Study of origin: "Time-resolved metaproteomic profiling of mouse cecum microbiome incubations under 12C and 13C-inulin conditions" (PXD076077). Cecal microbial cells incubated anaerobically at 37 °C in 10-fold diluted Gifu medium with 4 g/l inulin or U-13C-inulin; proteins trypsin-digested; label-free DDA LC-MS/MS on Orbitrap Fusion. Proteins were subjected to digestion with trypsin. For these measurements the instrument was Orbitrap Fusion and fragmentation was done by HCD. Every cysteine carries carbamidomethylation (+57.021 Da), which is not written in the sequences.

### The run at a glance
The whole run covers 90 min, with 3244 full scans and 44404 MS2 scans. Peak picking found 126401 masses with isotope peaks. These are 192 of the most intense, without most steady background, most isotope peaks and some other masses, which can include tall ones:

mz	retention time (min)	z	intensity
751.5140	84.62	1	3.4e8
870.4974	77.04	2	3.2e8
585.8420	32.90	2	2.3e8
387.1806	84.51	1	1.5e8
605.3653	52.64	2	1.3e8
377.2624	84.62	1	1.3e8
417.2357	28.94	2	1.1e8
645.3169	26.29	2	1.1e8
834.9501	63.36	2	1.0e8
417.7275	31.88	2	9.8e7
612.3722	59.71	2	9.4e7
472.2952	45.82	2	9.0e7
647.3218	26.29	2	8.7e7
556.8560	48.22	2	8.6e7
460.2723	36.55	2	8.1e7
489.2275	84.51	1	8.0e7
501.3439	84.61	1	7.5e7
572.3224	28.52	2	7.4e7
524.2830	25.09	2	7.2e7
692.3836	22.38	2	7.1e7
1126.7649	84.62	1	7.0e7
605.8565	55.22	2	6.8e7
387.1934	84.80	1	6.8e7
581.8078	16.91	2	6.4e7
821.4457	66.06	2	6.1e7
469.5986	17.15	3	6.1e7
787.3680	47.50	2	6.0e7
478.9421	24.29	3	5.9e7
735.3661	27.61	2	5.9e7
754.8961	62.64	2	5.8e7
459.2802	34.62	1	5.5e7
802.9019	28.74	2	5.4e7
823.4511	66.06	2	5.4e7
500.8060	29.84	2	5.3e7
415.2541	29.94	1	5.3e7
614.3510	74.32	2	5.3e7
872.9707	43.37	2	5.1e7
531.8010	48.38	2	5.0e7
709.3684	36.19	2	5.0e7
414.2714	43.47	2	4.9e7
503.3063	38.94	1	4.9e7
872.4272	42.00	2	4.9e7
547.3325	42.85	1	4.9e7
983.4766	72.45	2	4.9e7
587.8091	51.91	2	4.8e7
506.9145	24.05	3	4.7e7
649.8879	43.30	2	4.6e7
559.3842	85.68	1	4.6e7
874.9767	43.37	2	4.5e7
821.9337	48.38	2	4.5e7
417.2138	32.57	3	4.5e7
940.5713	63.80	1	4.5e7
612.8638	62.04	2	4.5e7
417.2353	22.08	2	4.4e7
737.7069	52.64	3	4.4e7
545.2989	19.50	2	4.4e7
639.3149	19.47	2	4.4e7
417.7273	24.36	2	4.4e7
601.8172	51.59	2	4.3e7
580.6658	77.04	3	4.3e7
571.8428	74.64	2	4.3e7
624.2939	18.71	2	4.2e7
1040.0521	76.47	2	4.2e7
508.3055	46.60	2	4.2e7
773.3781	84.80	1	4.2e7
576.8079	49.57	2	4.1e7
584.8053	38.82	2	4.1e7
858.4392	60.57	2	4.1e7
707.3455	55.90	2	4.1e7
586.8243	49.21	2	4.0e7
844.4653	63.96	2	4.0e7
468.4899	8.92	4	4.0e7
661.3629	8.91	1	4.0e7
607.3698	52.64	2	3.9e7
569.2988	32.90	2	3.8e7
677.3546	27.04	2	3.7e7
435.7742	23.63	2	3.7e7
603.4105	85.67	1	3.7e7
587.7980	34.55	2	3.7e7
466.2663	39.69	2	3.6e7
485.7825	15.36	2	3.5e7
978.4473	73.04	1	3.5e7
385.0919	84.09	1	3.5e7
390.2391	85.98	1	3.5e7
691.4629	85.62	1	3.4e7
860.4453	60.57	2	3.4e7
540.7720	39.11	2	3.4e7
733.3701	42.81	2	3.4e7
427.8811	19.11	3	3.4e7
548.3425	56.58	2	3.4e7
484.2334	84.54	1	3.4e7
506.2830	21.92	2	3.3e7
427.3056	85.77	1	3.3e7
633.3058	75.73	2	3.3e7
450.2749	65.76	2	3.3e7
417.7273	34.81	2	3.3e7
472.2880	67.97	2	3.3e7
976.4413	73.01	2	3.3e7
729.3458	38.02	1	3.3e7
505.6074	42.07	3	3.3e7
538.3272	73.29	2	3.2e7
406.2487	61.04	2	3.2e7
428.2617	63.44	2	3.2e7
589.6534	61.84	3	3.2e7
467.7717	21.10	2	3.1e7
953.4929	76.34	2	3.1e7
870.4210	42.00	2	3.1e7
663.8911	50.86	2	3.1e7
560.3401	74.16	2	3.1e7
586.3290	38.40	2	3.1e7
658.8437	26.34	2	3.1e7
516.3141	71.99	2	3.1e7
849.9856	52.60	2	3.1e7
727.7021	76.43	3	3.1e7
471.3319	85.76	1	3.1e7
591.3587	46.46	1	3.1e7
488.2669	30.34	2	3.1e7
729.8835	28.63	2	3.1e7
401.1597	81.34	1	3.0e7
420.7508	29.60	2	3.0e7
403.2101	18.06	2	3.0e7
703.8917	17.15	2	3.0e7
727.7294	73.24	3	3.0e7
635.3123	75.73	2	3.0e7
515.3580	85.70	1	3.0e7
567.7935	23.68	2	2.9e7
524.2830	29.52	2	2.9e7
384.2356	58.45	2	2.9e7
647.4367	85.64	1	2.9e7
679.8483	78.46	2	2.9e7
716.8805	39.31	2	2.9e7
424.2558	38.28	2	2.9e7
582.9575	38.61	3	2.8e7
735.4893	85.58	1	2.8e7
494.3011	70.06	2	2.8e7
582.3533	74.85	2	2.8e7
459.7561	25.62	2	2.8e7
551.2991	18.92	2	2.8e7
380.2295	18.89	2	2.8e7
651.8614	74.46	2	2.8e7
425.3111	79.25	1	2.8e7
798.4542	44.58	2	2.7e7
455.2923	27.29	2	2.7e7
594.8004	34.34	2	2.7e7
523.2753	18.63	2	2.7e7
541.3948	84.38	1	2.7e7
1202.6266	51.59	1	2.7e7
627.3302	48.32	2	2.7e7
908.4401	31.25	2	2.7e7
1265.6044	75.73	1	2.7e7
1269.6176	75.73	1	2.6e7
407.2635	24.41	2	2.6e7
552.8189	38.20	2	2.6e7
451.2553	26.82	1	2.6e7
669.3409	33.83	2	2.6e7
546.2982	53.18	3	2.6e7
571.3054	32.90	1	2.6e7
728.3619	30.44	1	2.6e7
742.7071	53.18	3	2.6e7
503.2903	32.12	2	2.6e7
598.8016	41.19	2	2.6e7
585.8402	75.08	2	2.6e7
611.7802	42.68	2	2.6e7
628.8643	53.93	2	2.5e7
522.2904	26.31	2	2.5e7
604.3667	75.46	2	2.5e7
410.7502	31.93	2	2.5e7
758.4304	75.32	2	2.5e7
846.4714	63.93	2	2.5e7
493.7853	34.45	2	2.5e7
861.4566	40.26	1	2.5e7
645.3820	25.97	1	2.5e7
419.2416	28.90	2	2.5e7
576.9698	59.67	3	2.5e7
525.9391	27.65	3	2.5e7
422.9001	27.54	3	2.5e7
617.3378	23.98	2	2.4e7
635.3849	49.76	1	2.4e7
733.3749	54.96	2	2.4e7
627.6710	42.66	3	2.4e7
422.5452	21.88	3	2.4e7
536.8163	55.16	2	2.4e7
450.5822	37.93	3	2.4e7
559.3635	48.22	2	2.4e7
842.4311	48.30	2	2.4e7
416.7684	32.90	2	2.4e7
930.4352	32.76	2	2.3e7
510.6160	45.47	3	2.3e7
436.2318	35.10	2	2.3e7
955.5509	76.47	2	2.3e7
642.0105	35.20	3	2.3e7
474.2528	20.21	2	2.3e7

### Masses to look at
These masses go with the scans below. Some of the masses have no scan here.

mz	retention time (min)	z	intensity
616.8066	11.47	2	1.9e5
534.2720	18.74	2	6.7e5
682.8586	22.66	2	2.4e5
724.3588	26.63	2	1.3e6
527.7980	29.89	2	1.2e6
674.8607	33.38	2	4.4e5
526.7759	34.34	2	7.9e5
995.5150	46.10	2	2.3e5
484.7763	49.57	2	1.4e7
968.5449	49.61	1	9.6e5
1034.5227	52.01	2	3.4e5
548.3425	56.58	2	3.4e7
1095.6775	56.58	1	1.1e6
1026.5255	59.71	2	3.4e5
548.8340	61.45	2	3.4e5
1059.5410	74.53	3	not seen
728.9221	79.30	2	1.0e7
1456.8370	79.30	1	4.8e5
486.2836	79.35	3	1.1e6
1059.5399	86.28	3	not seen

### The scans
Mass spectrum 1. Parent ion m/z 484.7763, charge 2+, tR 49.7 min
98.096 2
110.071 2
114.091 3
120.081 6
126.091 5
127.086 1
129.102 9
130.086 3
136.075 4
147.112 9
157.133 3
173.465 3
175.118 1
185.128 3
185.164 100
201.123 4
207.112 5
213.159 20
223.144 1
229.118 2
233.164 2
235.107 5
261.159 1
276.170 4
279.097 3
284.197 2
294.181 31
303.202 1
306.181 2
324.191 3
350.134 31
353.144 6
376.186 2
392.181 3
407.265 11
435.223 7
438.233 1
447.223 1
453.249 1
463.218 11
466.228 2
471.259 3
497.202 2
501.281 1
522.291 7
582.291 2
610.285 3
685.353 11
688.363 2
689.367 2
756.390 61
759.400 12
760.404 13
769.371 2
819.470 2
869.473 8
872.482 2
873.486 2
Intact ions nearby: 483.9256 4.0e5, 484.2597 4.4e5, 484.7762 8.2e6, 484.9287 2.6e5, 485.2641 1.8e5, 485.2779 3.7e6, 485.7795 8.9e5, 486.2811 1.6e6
Labelled peaks: 147.112 y1 +K, 294.181 y2 +F, 407.265 y3 +I, 522.291 y4 +D, 685.353 y5 +Y, 756.390 y6 +A, 869.473 y7 +I, 213.159 b2 +VI, 284.197 b3 +A, 129.102 y1-H2O, 130.086 y1-NH3, 276.170 y2-H2O, 185.164 a2, 157.133 internal-IA-CO, 185.128 internal-IA, 201.123 internal-DI-CO, 207.112 internal-AY-CO, 229.118 internal-DI, 233.164 internal-IF-CO, 235.107 internal-AY, 261.159 internal-IF, 279.097 internal-YD, 350.134 internal-AYD, 376.186 internal-DIF, 392.181 internal-YDI, 463.218 internal-IAYD, 120.081 Imm-F, 136.075 Imm-Y
Rank 1: VIAYDIFK (near certain, 99%)

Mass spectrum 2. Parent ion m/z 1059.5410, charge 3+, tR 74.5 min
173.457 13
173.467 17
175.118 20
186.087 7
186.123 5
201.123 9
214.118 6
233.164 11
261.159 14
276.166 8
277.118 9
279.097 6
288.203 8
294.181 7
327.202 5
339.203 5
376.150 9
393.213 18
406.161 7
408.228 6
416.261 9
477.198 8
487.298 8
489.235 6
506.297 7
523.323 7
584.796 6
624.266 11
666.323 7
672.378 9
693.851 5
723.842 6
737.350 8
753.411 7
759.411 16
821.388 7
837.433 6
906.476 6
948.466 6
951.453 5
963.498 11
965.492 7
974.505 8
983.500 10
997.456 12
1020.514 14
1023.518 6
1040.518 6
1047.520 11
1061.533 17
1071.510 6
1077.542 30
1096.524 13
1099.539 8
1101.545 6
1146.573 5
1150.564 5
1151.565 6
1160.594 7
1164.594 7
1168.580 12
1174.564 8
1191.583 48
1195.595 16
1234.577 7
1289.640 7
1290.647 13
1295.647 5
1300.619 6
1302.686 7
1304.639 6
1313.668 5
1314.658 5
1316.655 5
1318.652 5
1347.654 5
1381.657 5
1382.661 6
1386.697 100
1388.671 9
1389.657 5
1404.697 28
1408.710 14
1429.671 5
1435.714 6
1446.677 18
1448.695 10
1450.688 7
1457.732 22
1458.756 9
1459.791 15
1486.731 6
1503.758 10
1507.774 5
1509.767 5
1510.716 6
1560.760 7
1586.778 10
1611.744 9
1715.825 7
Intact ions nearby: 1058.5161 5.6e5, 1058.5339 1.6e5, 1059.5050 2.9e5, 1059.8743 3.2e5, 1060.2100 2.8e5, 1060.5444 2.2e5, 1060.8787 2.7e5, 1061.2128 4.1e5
Labelled peaks: 175.118 y1 +R, 288.203 y2 +I, 416.261 y4 +GA, 487.298 y5 +A, 672.378 y7 +GQ, 759.411 y8 +S, 906.476 y9 +F, 963.498 y10 +G, 1020.514 y11 +G, 1077.542 y12 +G, 1191.583 y13 +N, 1290.647 y14 +V, 1404.697 y15 +N, 1503.758 y16 +V, 339.203 b3 +QPL, 523.323 b5 +AL, 753.411 b7 +TE, 983.500 b9 +TE, 1040.518 b10 +G, 1168.580 b11 +Q, 1446.677 b13 +YD, 1174.564 y13-NH3, 1386.697 y15-H2O, 693.851 y15-H2O(2+), 1486.731 y16-NH3, 393.213 b4-NH3, 506.297 b5-NH3, 837.433 b8-NH3, 965.492 b9-H2O, 1150.564 b11-H2O, 1151.565 b11-NH3, 186.087 internal-GQ, 186.123 internal-VN-CO, 214.118 internal-VN, 279.097 internal-YD, 327.202 internal-LVN
Rank 1: QPLALTETEGQYDILVNVNGGGFSGQAGAIR picked at isotope +1 (near certain, 99%)

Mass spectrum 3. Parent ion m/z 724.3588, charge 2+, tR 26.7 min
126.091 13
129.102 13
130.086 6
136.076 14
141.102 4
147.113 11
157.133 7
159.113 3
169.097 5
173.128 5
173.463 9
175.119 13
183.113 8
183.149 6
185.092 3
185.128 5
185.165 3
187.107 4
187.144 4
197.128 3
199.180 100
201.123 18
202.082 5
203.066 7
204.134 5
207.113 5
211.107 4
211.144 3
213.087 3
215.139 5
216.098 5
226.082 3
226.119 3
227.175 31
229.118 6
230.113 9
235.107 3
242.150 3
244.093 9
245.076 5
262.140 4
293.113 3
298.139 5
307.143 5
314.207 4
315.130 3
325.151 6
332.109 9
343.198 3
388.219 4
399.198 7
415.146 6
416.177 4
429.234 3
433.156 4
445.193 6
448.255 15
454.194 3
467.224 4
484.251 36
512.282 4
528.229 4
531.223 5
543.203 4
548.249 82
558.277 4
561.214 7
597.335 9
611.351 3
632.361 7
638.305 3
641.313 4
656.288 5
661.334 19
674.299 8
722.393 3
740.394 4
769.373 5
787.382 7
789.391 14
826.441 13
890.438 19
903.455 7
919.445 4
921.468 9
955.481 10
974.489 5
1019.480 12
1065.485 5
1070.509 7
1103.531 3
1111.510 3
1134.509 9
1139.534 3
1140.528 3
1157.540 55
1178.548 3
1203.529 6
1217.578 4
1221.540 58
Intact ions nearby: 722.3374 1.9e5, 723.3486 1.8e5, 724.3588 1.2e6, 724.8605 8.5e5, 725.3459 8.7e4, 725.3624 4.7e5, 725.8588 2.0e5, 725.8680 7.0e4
Labelled peaks: 147.113 y1 +K, 262.140 y2 +D, 399.198 y3 +H, 512.282 y4 +L, 611.351 y5 +V, 740.394 y6 +E, 903.455 y7 +Y, 974.489 y8 +A, 1103.531 y9 +E, 1217.578 y10 +N, 229.118 b2 +EV, 129.102 y1-H2O, 130.086 y1-NH3, 211.107 b2-H2O, 325.151 b3-H2O, 454.194 b4-H2O, 201.123 a2, 136.076 Imm-Y
Rank 1: EVNEAYEVLHDK picked at isotope +2 (very likely, 90%)

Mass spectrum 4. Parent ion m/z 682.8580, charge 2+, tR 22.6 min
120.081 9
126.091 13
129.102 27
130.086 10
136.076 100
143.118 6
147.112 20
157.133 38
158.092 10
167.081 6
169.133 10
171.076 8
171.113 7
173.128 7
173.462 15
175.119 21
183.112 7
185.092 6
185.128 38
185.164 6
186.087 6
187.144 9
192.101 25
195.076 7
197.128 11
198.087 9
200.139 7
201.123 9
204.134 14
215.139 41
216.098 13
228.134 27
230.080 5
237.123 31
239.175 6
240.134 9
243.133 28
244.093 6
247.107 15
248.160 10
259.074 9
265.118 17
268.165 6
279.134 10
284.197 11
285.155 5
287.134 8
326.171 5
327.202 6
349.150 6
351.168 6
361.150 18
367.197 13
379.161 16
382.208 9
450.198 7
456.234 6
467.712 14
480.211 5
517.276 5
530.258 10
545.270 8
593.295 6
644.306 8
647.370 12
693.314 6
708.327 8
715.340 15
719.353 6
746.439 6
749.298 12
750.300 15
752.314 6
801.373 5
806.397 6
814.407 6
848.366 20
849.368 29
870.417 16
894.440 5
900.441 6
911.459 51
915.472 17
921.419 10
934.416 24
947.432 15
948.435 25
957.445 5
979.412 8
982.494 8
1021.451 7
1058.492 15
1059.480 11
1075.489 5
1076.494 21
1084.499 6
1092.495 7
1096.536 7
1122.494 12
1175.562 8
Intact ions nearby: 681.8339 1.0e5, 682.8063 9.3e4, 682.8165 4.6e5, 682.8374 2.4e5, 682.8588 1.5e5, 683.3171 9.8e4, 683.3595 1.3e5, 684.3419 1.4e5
Labelled peaks: 147.112 y1 +K, 248.160 y2 +T, 647.370 y7, 746.439 y8 +V, 185.128 b2 +IA, 129.102 y1-H2O, 130.086 y1-NH3, 157.133 a2
Rank 1: IAADTM(+15.99)VGGATLTK (very likely, 90%)

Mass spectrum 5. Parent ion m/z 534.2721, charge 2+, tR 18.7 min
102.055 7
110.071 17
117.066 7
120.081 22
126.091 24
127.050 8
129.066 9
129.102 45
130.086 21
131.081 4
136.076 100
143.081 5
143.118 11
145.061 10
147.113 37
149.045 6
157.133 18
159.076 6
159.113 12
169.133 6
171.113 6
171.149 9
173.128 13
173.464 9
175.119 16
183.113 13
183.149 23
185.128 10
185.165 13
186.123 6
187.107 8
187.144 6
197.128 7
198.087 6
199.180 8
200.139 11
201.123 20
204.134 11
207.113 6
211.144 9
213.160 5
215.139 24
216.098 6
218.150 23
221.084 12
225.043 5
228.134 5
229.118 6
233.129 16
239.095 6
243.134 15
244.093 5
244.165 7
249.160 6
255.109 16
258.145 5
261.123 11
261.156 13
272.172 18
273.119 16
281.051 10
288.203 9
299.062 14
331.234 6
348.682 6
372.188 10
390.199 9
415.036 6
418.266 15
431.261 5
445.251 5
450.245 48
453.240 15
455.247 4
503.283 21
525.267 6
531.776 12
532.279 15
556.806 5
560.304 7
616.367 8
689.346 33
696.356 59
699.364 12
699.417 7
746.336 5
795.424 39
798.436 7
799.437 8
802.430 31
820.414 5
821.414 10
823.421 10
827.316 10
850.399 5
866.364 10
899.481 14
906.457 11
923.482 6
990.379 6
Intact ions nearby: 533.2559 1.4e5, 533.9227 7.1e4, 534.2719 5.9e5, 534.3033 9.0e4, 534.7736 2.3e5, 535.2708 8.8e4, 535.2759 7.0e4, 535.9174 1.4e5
Labelled peaks: 147.113 y1 +K, 218.150 y2 +A, 331.234 y3 +L, 418.266 y4 +S, 696.356 y6 +YD, 348.682 y6(2+), 795.424 y7 +V, 923.482 y8 +Q, 145.061 b2 +GS, 273.119 b3 +Q, 372.188 b4 +V, 850.399 b8, 129.102 y1-H2O, 130.086 y1-NH3, 200.139 y2-H2O, 201.123 y2-NH3, 258.145 y5-H2O(2+), 906.457 y8-NH3, 453.240 y8-H2O(2+), 127.050 b2-H2O, 255.109 b3-H2O, 117.066 a2, 525.267 precursor-H2O(2+), 136.076 Imm-Y
Rank 1: GSQVYDSLAK (near certain, 99%)

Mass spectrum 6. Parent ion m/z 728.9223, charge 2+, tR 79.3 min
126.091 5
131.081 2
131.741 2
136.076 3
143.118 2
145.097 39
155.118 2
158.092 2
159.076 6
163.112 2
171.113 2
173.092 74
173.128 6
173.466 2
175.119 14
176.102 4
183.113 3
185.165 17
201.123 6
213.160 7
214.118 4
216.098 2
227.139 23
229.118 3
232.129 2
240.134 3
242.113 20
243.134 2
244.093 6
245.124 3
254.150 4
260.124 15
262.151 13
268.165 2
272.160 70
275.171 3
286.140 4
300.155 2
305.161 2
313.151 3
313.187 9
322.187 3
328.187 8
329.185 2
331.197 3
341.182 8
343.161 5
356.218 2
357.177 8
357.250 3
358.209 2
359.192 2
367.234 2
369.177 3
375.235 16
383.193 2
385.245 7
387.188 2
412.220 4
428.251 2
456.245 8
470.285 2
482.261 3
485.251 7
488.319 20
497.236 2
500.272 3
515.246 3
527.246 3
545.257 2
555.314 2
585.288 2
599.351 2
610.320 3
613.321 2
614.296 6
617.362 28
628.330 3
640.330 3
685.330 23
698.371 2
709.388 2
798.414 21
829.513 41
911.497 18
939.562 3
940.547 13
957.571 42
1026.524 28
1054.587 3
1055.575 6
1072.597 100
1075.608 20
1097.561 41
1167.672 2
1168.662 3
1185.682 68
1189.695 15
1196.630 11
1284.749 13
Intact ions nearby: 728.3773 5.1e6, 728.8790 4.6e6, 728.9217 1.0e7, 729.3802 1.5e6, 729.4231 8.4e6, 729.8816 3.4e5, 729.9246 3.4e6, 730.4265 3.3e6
Labelled peaks: 175.119 y1 +R, 262.151 y2 +S, 375.235 y3 +L, 488.319 y4 +I, 617.362 y5 +E, 829.513 y7 +VI, 957.571 y8 +Q, 1072.597 y9 +D, 1185.682 y10 +I, 1284.749 y11 +V, 173.092 b2 +TA, 272.160 b3 +V, 385.245 b4 +I, 500.272 b5 +D, 628.330 b6 +Q, 158.092 y1-NH3, 245.124 y2-NH3, 358.209 y3-NH3, 599.351 y5-H2O, 939.562 y8-H2O, 940.547 y8-NH3, 470.285 y8-H2O(2+), 1054.587 y9-H2O, 1055.575 y9-NH3, 1167.672 y10-H2O, 1168.662 y10-NH3, 254.150 b3-H2O, 367.234 b4-H2O, 482.261 b5-H2O, 610.320 b6-H2O, 709.388 b7-H2O, 145.097 a2, 357.250 a4, 143.118 internal-AV-CO, 171.113 internal-AV, 173.128 internal-LS-CO, 183.113 internal-LS-H2O, 185.165 internal-VI-CO, 201.123 internal-LS, 213.160 internal-VI, 216.098 internal-DQ-CO, 229.118 internal-ID, 243.134 internal-IE, 244.093 internal-DQ, 328.187 internal-VID, 343.161 internal-DQV, 356.218 internal-IEI, 357.177 internal-IDQ, 456.245 internal-VIDQ
Rank 1: TAVIDQVIEILSR (near certain, 99%)

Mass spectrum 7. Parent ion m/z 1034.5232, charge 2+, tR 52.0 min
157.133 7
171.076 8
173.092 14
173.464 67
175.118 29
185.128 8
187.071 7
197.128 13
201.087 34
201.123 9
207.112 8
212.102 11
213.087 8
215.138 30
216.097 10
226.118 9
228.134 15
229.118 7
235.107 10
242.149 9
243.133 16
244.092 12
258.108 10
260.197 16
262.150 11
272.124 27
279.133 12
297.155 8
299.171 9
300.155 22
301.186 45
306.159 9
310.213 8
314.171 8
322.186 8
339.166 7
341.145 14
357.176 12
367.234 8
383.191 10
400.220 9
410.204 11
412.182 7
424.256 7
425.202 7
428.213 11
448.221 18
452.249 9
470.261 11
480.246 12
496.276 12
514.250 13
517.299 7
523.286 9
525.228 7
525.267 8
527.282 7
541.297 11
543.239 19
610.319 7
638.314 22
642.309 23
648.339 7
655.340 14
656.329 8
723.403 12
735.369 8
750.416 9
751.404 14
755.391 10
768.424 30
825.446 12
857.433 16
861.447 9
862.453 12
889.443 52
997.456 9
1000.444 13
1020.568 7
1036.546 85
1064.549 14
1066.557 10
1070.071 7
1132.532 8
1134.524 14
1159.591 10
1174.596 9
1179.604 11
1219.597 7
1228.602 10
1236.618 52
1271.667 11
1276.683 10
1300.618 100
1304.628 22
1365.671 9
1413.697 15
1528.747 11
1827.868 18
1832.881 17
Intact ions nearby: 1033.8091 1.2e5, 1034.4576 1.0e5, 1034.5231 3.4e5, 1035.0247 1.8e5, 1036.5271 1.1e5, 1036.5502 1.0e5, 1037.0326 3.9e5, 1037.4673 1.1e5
Labelled peaks: 301.186 y3 +PGK, 448.221 y4 +M(+15.99), 648.339 y6 +SI, 735.369 y7 +S, 889.443 y9 +PG, 1132.532 y11 +NE, 1300.618 y13 +PA, 1413.697 y14 +L, 242.149 b3 +AGL, 299.171 b4 +G, 428.213 b5 +E, 541.297 b6 +L, 655.340 b7 +N, 768.424 b8 +L, 1179.604 b12, 825.446 y9-CH4SO, 1236.618 y13-CH4SO, 410.204 b5-H2O, 523.286 b6-H2O, 638.314 b7-NH3, 750.416 b8-H2O, 751.404 b8-NH3, 400.220 a5, 228.134 internal-GLG, 300.155 internal-LGE, 339.166 internal-ELN-H2O, 341.145 internal-NEP, 357.176 internal-ELN, 412.182 internal-PANE, 470.261 internal-ELNL
Rank 1: AGLGELNLPANEPGSSIM(+15.99)PGK (near certain, 99%)

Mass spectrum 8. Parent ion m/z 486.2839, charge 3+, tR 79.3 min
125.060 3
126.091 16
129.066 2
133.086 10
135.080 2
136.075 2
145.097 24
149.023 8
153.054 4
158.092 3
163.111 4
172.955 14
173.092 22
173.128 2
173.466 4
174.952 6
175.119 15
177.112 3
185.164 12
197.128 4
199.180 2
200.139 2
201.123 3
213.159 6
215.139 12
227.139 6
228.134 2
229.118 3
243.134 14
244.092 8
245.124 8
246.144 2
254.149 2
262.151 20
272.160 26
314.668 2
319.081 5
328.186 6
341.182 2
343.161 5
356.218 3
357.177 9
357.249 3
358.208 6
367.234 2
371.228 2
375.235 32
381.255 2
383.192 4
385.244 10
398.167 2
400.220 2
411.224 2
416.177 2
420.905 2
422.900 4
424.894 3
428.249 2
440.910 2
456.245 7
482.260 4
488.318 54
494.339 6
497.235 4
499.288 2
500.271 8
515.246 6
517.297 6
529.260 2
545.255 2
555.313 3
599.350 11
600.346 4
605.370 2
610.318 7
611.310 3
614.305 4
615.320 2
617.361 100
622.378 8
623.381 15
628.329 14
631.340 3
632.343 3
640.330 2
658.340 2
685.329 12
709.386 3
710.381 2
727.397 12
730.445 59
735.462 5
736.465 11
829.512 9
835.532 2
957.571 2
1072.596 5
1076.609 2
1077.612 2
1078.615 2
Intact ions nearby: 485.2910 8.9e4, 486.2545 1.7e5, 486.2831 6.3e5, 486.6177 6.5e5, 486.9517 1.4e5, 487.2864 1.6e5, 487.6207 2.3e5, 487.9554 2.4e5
Same neutral mass as scan 6, in a different charge state and at about the same time. Shared peaks include that scan's y1, y2, y3, y4, y5, y7, y8 and y9.
Labelled peaks: 175.119 y1 +R, 262.151 y2 +S, 375.235 y3 +L, 488.318 y4 +I, 617.361 y5 +E, 730.445 y6 +I, 829.512 y7 +V, 957.571 y8 +Q, 1072.596 y9 +D, 173.092 b2 +TA, 272.160 b3 +V, 385.244 b4 +I, 500.271 b5 +D, 628.329 b6 +Q, 727.397 b7 +V, 158.092 y1-NH3, 245.124 y2-NH3, 358.208 y3-NH3, 599.350 y5-H2O, 254.149 b3-H2O, 367.234 b4-H2O, 482.260 b5-H2O, 610.318 b6-H2O, 709.386 b7-H2O, 145.097 a2, 357.249 a4, 173.128 internal-LS-CO, 185.164 internal-VI-CO, 200.139 internal-QV-CO, 201.123 internal-LS, 213.159 internal-VI, 215.139 internal-IE-CO, 228.134 internal-QV, 229.118 internal-ID, 243.134 internal-IE, 244.092 internal-DQ, 328.186 internal-VID, 343.161 internal-DQV, 356.218 internal-IEI, 357.177 internal-IDQ, 456.245 internal-VIDQ
Rank 1: TAVIDQVIEILSR (near certain, 99%)

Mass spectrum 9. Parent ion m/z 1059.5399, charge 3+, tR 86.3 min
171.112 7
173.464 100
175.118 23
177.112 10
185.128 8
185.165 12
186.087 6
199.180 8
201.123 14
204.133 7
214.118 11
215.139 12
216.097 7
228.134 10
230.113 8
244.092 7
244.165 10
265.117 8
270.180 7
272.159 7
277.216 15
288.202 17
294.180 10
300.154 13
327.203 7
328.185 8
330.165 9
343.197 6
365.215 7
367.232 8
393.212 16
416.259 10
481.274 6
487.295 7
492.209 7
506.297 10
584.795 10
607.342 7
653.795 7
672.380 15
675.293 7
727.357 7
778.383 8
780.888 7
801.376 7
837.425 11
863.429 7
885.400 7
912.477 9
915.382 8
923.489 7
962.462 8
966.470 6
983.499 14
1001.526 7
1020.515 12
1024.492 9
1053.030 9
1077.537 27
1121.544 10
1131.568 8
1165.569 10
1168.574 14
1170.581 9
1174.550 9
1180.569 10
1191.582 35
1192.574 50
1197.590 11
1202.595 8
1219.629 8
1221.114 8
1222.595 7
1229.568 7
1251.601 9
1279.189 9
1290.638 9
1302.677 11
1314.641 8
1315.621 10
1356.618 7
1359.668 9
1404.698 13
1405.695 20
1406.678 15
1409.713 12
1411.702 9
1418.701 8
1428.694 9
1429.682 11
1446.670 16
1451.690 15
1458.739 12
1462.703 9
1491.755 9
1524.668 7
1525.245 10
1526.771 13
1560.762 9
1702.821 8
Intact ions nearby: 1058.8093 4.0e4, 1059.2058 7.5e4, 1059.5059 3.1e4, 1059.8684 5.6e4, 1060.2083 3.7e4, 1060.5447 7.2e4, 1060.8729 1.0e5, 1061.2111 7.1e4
Labelled peaks: 175.118 y1 +R, 288.202 y2 +I, 416.259 y4 +GA, 487.295 y5 +A, 672.380 y7 +GQ, 1020.515 y11, 1077.537 y12 +G, 1191.582 y13 +N, 1290.638 y14 +V, 1404.698 y15 +N, 983.499 b9, 1168.574 b11 +GQ, 1446.670 b13 +YD, 1174.550 y13-NH3, 393.212 b4-NH3, 506.297 b5-NH3, 607.342 b6-NH3, 837.425 b8-NH3, 966.470 b9-NH3, 327.203 internal-LVN, 1405.695 y15 13C
Rank 1: QPLALTETEGQYDILVNVNGGGFSGQAGAIR picked at isotope +1 (very likely, 90%)

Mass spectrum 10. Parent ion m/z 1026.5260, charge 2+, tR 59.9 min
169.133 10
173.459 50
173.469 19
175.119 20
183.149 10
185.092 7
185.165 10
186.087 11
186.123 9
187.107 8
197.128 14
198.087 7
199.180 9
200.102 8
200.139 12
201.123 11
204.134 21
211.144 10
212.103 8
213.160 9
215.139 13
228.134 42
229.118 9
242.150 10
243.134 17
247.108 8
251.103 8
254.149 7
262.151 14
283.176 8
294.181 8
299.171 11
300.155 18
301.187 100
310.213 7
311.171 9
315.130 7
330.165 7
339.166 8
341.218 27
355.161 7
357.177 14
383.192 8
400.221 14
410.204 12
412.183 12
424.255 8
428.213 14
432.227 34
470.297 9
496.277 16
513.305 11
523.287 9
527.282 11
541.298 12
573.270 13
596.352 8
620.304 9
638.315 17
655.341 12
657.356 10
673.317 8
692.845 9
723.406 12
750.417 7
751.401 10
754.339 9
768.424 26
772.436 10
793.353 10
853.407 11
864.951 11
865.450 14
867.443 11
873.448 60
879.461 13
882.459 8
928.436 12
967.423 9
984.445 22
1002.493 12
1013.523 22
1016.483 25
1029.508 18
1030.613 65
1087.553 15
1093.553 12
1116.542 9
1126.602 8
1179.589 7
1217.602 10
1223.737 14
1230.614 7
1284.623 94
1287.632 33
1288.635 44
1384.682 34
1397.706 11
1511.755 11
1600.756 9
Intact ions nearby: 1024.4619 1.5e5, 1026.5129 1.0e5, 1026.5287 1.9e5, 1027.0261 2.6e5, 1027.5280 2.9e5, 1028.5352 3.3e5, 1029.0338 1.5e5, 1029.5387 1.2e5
Against scan 7, this peptide measures about 15.99 Da lighter. The peaks in common include scan 7's b3, b4, b5, b6, b7, b8, b12 and y3. Shifted by that mass: scan 7's y4 to 432.227, y9 to 873.448, y11 to 1116.542, y13 to 1284.623, y14 to 1397.706.
Labelled peaks: 204.134 y2 +GK, 301.187 y3 +P, 432.227 y4 +M, 873.448 y9, 1002.493 y10 +E, 1116.542 y11 +N, 1284.623 y13 +PA, 1397.706 y14 +L, 1511.755 y15 +N, 242.150 b3 +AGL, 299.171 b4 +G, 428.213 b5 +E, 541.298 b6 +L, 655.341 b7 +N, 768.424 b8 +L, 1179.589 b12, 186.123 y2-H2O, 187.107 y2-NH3, 283.176 y3-H2O, 410.204 b5-H2O, 523.287 b6-H2O, 638.315 b7-NH3, 750.417 b8-H2O, 751.401 b8-NH3, 400.221 a5, 513.305 a6, 228.134 internal-GLG, 300.155 internal-LGE, 315.130 internal-ANE, 339.166 internal-ELN-H2O, 341.218 internal-LNL, 357.177 internal-ELN, 412.183 internal-PANE, 573.270 internal-PGSSIM
Rank 1: AGLGELNLPANEPGSSIMPGK (near certain, 99%)

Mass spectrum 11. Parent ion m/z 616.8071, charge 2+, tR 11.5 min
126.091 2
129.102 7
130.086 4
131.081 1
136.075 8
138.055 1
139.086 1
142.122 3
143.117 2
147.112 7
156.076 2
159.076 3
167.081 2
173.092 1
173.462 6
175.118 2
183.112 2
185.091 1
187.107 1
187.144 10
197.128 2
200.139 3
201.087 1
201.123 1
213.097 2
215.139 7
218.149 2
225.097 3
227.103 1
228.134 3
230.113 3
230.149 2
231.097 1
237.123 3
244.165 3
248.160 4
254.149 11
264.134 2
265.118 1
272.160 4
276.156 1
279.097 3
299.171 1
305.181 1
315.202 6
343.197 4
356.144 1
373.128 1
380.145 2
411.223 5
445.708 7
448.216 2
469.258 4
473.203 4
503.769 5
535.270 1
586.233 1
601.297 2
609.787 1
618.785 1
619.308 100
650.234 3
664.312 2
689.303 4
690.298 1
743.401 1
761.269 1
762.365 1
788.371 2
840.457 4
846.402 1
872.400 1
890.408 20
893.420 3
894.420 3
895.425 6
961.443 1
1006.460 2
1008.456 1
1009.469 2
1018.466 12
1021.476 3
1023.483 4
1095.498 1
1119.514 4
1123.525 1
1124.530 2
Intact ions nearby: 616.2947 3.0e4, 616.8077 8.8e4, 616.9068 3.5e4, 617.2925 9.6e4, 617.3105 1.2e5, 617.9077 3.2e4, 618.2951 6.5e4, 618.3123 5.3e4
Labelled peaks: 147.112 y1 +K, 218.149 y2 +A, 305.181 y3 +S, 535.270 y5 +TE, 664.312 y6 +E, 890.408 y8 +PE, 445.708 y8(2+), 961.443 y9 +A, 1018.466 y10 +G, 1119.514 y11 +T, 215.139 b2 +IT, 272.160 b3 +G, 343.197 b4 +A, 129.102 y1-H2O, 130.086 y1-NH3, 200.139 y2-H2O, 201.123 y2-NH3, 872.400 y8-H2O, 197.128 b2-H2O, 254.149 b3-H2O, 187.144 a2, 244.165 a3, 315.202 a4, 230.113 internal-TGA, 356.144 internal-PEE, 586.233 internal-PEETE
Rank 1: ITGAPEETESAK (very likely, 90%)

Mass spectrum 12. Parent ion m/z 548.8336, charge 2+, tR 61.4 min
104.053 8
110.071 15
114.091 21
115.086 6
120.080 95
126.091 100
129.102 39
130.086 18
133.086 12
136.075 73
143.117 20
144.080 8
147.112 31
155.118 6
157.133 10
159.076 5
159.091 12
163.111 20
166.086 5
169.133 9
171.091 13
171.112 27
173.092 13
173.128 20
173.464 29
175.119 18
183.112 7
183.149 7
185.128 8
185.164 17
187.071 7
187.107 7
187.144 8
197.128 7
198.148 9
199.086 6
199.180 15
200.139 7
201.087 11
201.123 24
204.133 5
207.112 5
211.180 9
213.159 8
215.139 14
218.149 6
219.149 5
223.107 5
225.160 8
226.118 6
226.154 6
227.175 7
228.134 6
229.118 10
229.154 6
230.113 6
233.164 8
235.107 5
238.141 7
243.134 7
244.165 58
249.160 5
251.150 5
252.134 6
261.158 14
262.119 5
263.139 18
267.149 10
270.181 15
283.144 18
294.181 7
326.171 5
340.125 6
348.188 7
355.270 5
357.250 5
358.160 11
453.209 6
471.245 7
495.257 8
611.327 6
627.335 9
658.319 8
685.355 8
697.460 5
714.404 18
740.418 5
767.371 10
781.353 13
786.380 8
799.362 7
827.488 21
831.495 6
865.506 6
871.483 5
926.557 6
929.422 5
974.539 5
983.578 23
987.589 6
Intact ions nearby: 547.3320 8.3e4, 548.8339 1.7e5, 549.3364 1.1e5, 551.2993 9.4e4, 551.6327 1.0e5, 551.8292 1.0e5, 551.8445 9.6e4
Labelled peaks: 147.112 y1 +K, 244.165 y2 +P, 357.250 y3 +I, 714.404 y6 +EN(+0.98)L, 827.488 y7 +I, 926.557 y8 +V, 983.578 y9 +G, 171.112 b2 +IG, 270.181 b3 +V, 627.335 b6 +IEN(+0.98), 740.418 b7 +L, 129.102 y1-H2O, 130.086 y1-NH3, 226.154 y2-H2O, 143.117 a2
Rank 1: IGVIEN(+0.98)LIPK (very likely, 95%)

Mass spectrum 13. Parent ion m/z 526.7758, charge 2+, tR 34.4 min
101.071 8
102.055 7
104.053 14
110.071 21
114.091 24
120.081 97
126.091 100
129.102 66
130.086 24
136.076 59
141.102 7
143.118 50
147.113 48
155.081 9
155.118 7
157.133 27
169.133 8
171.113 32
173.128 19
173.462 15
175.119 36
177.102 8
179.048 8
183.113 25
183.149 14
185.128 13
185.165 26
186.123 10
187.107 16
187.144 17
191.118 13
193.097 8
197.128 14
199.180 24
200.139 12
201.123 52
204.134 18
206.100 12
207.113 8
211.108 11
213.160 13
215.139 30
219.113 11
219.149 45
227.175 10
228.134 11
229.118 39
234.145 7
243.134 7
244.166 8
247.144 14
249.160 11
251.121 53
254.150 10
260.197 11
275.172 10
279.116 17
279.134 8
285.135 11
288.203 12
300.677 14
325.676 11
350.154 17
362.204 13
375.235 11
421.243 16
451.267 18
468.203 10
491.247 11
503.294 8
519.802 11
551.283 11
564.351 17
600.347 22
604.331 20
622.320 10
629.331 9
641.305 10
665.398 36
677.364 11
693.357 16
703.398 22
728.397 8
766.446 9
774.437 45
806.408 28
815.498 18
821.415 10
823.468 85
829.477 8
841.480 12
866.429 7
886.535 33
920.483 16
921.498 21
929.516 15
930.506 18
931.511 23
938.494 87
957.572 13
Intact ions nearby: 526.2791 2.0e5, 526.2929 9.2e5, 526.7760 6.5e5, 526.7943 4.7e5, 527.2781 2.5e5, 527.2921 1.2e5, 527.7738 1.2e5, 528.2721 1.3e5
Labelled peaks: 147.113 y1 +K, 204.134 y2 +G, 362.204 y4 +TG, 491.247 y5 +E, 604.331 y6 +I, 703.398 y7 +V, 774.437 y8 +A, 921.498 y9 +F, 279.116 b2 +MF, 350.154 b3 +A, 129.102 y1-H2O, 130.086 y1-NH3, 186.123 y2-H2O, 187.107 y2-NH3, 251.121 a2, 102.055 Imm-E, 104.053 Imm-M, 120.081 Imm-F
Rank 1: MFAVIETGGK (near certain, 99%)

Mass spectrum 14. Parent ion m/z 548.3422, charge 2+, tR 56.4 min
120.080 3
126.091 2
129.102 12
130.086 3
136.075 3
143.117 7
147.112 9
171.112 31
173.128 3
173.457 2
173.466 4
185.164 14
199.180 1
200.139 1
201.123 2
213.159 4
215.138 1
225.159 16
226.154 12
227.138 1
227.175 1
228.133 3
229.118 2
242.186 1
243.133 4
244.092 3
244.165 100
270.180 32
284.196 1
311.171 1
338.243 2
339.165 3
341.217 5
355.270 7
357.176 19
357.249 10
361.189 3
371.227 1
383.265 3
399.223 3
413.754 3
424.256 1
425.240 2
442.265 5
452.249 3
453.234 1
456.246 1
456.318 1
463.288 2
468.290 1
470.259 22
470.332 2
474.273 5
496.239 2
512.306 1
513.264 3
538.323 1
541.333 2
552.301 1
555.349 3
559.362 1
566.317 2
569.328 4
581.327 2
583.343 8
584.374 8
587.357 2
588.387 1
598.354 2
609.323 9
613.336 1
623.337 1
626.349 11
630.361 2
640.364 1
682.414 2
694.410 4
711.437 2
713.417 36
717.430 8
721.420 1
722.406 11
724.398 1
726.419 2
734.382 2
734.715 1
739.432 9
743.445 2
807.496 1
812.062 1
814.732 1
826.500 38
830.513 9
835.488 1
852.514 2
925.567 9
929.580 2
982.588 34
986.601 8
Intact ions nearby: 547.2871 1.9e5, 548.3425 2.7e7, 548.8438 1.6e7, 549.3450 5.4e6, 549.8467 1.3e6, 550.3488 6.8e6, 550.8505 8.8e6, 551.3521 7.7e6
Compared with scan 12, the neutral mass is about 0.98 Da lighter. Recurring here: scan 12's b2, b3, y1, y2 and y3. Shifted by that mass: that scan's b6 to 626.349, b7 to 739.432, y6 to 713.417, y7 to 826.500, y8 to 925.567.
Labelled peaks: 147.112 y1 +K, 244.165 y2 +P, 357.249 y3 +I, 470.332 y4 +L, 584.374 y5 +N, 713.417 y6 +E, 826.500 y7 +I, 413.754 y7(2+), 925.567 y8 +V, 463.288 y8(2+), 982.588 y9 +G, 171.112 b2 +IG, 270.180 b3 +V, 383.265 b4 +I, 512.306 b5 +E, 626.349 b6 +N, 739.432 b7 +L, 852.514 b8 +I, 129.102 y1-H2O, 130.086 y1-NH3, 226.154 y2-H2O, 227.138 y2-NH3, 609.323 b6-NH3, 721.420 b7-H2O, 722.406 b7-NH3, 835.488 b8-NH3, 143.117 a2, 242.186 a3, 355.270 a4, 598.354 a6, 711.437 a7, 185.164 internal-VI-CO, 199.180 internal-LI-CO, 200.139 internal-NL-CO, 213.159 internal-VI, 215.138 internal-IE-CO, 227.175 internal-LI, 228.133 internal-NL, 243.133 internal-IE, 244.092 internal-EN, 339.165 internal-IEN-H2O, 341.217 internal-NLI, 357.176 internal-IEN, 399.223 internal-GVIE, 456.246 internal-VIEN, 470.259 internal-IENL
Rank 1: IGVIENLIPK (near certain, 99%)

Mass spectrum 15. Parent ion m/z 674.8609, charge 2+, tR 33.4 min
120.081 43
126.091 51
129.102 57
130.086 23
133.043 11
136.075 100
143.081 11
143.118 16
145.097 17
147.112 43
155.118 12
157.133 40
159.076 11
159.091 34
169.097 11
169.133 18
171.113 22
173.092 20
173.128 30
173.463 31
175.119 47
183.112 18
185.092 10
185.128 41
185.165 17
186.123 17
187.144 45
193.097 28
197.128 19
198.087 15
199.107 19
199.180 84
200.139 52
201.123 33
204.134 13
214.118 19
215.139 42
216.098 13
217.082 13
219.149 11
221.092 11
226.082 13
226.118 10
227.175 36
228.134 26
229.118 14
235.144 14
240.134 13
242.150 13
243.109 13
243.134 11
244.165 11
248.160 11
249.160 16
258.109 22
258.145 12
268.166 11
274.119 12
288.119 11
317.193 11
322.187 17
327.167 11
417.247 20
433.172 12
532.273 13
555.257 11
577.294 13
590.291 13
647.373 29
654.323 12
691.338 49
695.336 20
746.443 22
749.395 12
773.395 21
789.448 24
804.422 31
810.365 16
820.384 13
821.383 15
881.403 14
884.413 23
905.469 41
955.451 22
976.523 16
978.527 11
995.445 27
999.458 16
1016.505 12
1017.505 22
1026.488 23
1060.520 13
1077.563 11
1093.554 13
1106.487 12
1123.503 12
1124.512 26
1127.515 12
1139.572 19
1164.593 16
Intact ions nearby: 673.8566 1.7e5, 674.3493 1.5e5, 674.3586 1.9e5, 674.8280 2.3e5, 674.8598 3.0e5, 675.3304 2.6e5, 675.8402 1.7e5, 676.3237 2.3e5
Compared with scan 4, the neutral mass is about 15.99 Da lighter. Recurring here: scan 4's b2, y1, y2, y7 and y8.
Labelled peaks: 147.112 y1 +K, 248.160 y2 +T, 647.373 y7, 746.443 y8 +V, 978.527 y10 +TM, 1093.554 y11 +D, 1164.593 y12 +A, 185.128 b2 +IA, 129.102 y1-H2O, 130.086 y1-NH3, 157.133 a2
Rank 1: IAADTMVGGATLTK (very likely, 90%)
Likely interfering peptide: LLQNADYDIER/2 at m/z 675.34, with 175.119 y1, 227.175 b2, 417.247 y3, 532.273 y4, 695.336 y5, 810.365 y6, 881.403 y7, 995.445 y8, 1123.503 y9

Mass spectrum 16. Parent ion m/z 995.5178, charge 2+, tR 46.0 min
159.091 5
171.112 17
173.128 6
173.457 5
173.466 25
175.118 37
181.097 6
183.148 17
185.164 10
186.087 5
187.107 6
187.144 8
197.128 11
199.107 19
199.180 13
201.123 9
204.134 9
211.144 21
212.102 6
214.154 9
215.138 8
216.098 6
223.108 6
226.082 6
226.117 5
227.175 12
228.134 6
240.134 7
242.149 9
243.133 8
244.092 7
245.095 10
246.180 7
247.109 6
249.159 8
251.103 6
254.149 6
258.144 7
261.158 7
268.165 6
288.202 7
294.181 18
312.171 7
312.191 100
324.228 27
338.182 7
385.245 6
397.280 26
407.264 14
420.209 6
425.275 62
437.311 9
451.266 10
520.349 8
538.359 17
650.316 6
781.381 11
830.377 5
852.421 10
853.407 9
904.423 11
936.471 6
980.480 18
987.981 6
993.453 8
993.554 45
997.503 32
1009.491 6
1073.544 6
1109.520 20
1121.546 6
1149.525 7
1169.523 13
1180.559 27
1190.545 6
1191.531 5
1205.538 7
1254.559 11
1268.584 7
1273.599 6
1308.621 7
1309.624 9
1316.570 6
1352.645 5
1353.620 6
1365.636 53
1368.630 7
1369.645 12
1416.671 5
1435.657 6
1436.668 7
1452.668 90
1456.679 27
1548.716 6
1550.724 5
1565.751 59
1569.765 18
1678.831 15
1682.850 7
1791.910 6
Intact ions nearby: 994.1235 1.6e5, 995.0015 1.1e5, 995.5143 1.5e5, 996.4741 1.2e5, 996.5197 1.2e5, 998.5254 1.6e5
Labelled peaks: 175.118 y1 +R, 288.202 y2 +I, 451.266 y3 +Y, 781.381 y6 +NSE, 852.421 y7 +A, 980.480 y8 +Q, 1109.520 y9 +E, 1180.559 y10 +A, 1308.621 y11 +Q, 1365.636 y12 +G, 1452.668 y13 +S, 1565.751 y14 +I, 1678.831 y15 +I, 1791.910 y16 +L, 199.107 b2 +TP, 312.191 b3 +L, 425.275 b4 +I, 538.359 b5 +I, 650.316 y5-NH3, 1548.716 y14-NH3, 936.471 y17-NH3(2+), 181.097 b2-H2O, 294.181 b3-H2O, 407.264 b4-H2O, 520.349 b5-H2O, 171.112 a2, 397.280 a4, 173.128 internal-IS-CO, 183.148 internal-PL-CO, 186.087 internal-GQ, 199.180 internal-LI-CO, 201.123 internal-IS, 211.144 internal-PL, 227.175 internal-LI, 240.134 internal-ISG-H2O, 258.144 internal-ISG, 324.228 internal-PLI, 437.311 internal-PLII, 1309.624 y11 13C
Rank 1: TPLIISGQAEQANSEYIR (near certain, 99%)

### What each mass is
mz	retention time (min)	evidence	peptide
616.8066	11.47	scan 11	ITGAPEETESAK
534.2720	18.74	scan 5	GSQVYDSLAK
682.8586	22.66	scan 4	IAADTM(+15.99)VGGATLTK
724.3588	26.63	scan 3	EVNEAYEVLHDK picked at isotope +2
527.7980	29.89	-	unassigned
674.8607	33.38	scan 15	IAADTMVGGATLTK
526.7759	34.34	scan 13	MFAVIETGGK
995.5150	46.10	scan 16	TPLIISGQAEQANSEYIR
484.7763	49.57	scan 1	VIAYDIFK
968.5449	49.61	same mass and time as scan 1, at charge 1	VIAYDIFK
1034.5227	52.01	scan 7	AGLGELNLPANEPGSSIM(+15.99)PGK
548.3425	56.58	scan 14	IGVIENLIPK
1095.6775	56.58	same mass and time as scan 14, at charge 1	IGVIENLIPK
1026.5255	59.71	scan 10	AGLGELNLPANEPGSSIMPGK
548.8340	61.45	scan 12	IGVIEN(+0.98)LIPK
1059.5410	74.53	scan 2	QPLALTETEGQYDILVNVNGGGFSGQAGAIR picked at isotope +1
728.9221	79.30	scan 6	TAVIDQVIEILSR
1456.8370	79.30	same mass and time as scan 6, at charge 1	TAVIDQVIEILSR
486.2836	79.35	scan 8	TAVIDQVIEILSR
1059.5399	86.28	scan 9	QPLALTETEGQYDILVNVNGGGFSGQAGAIR picked at isotope +1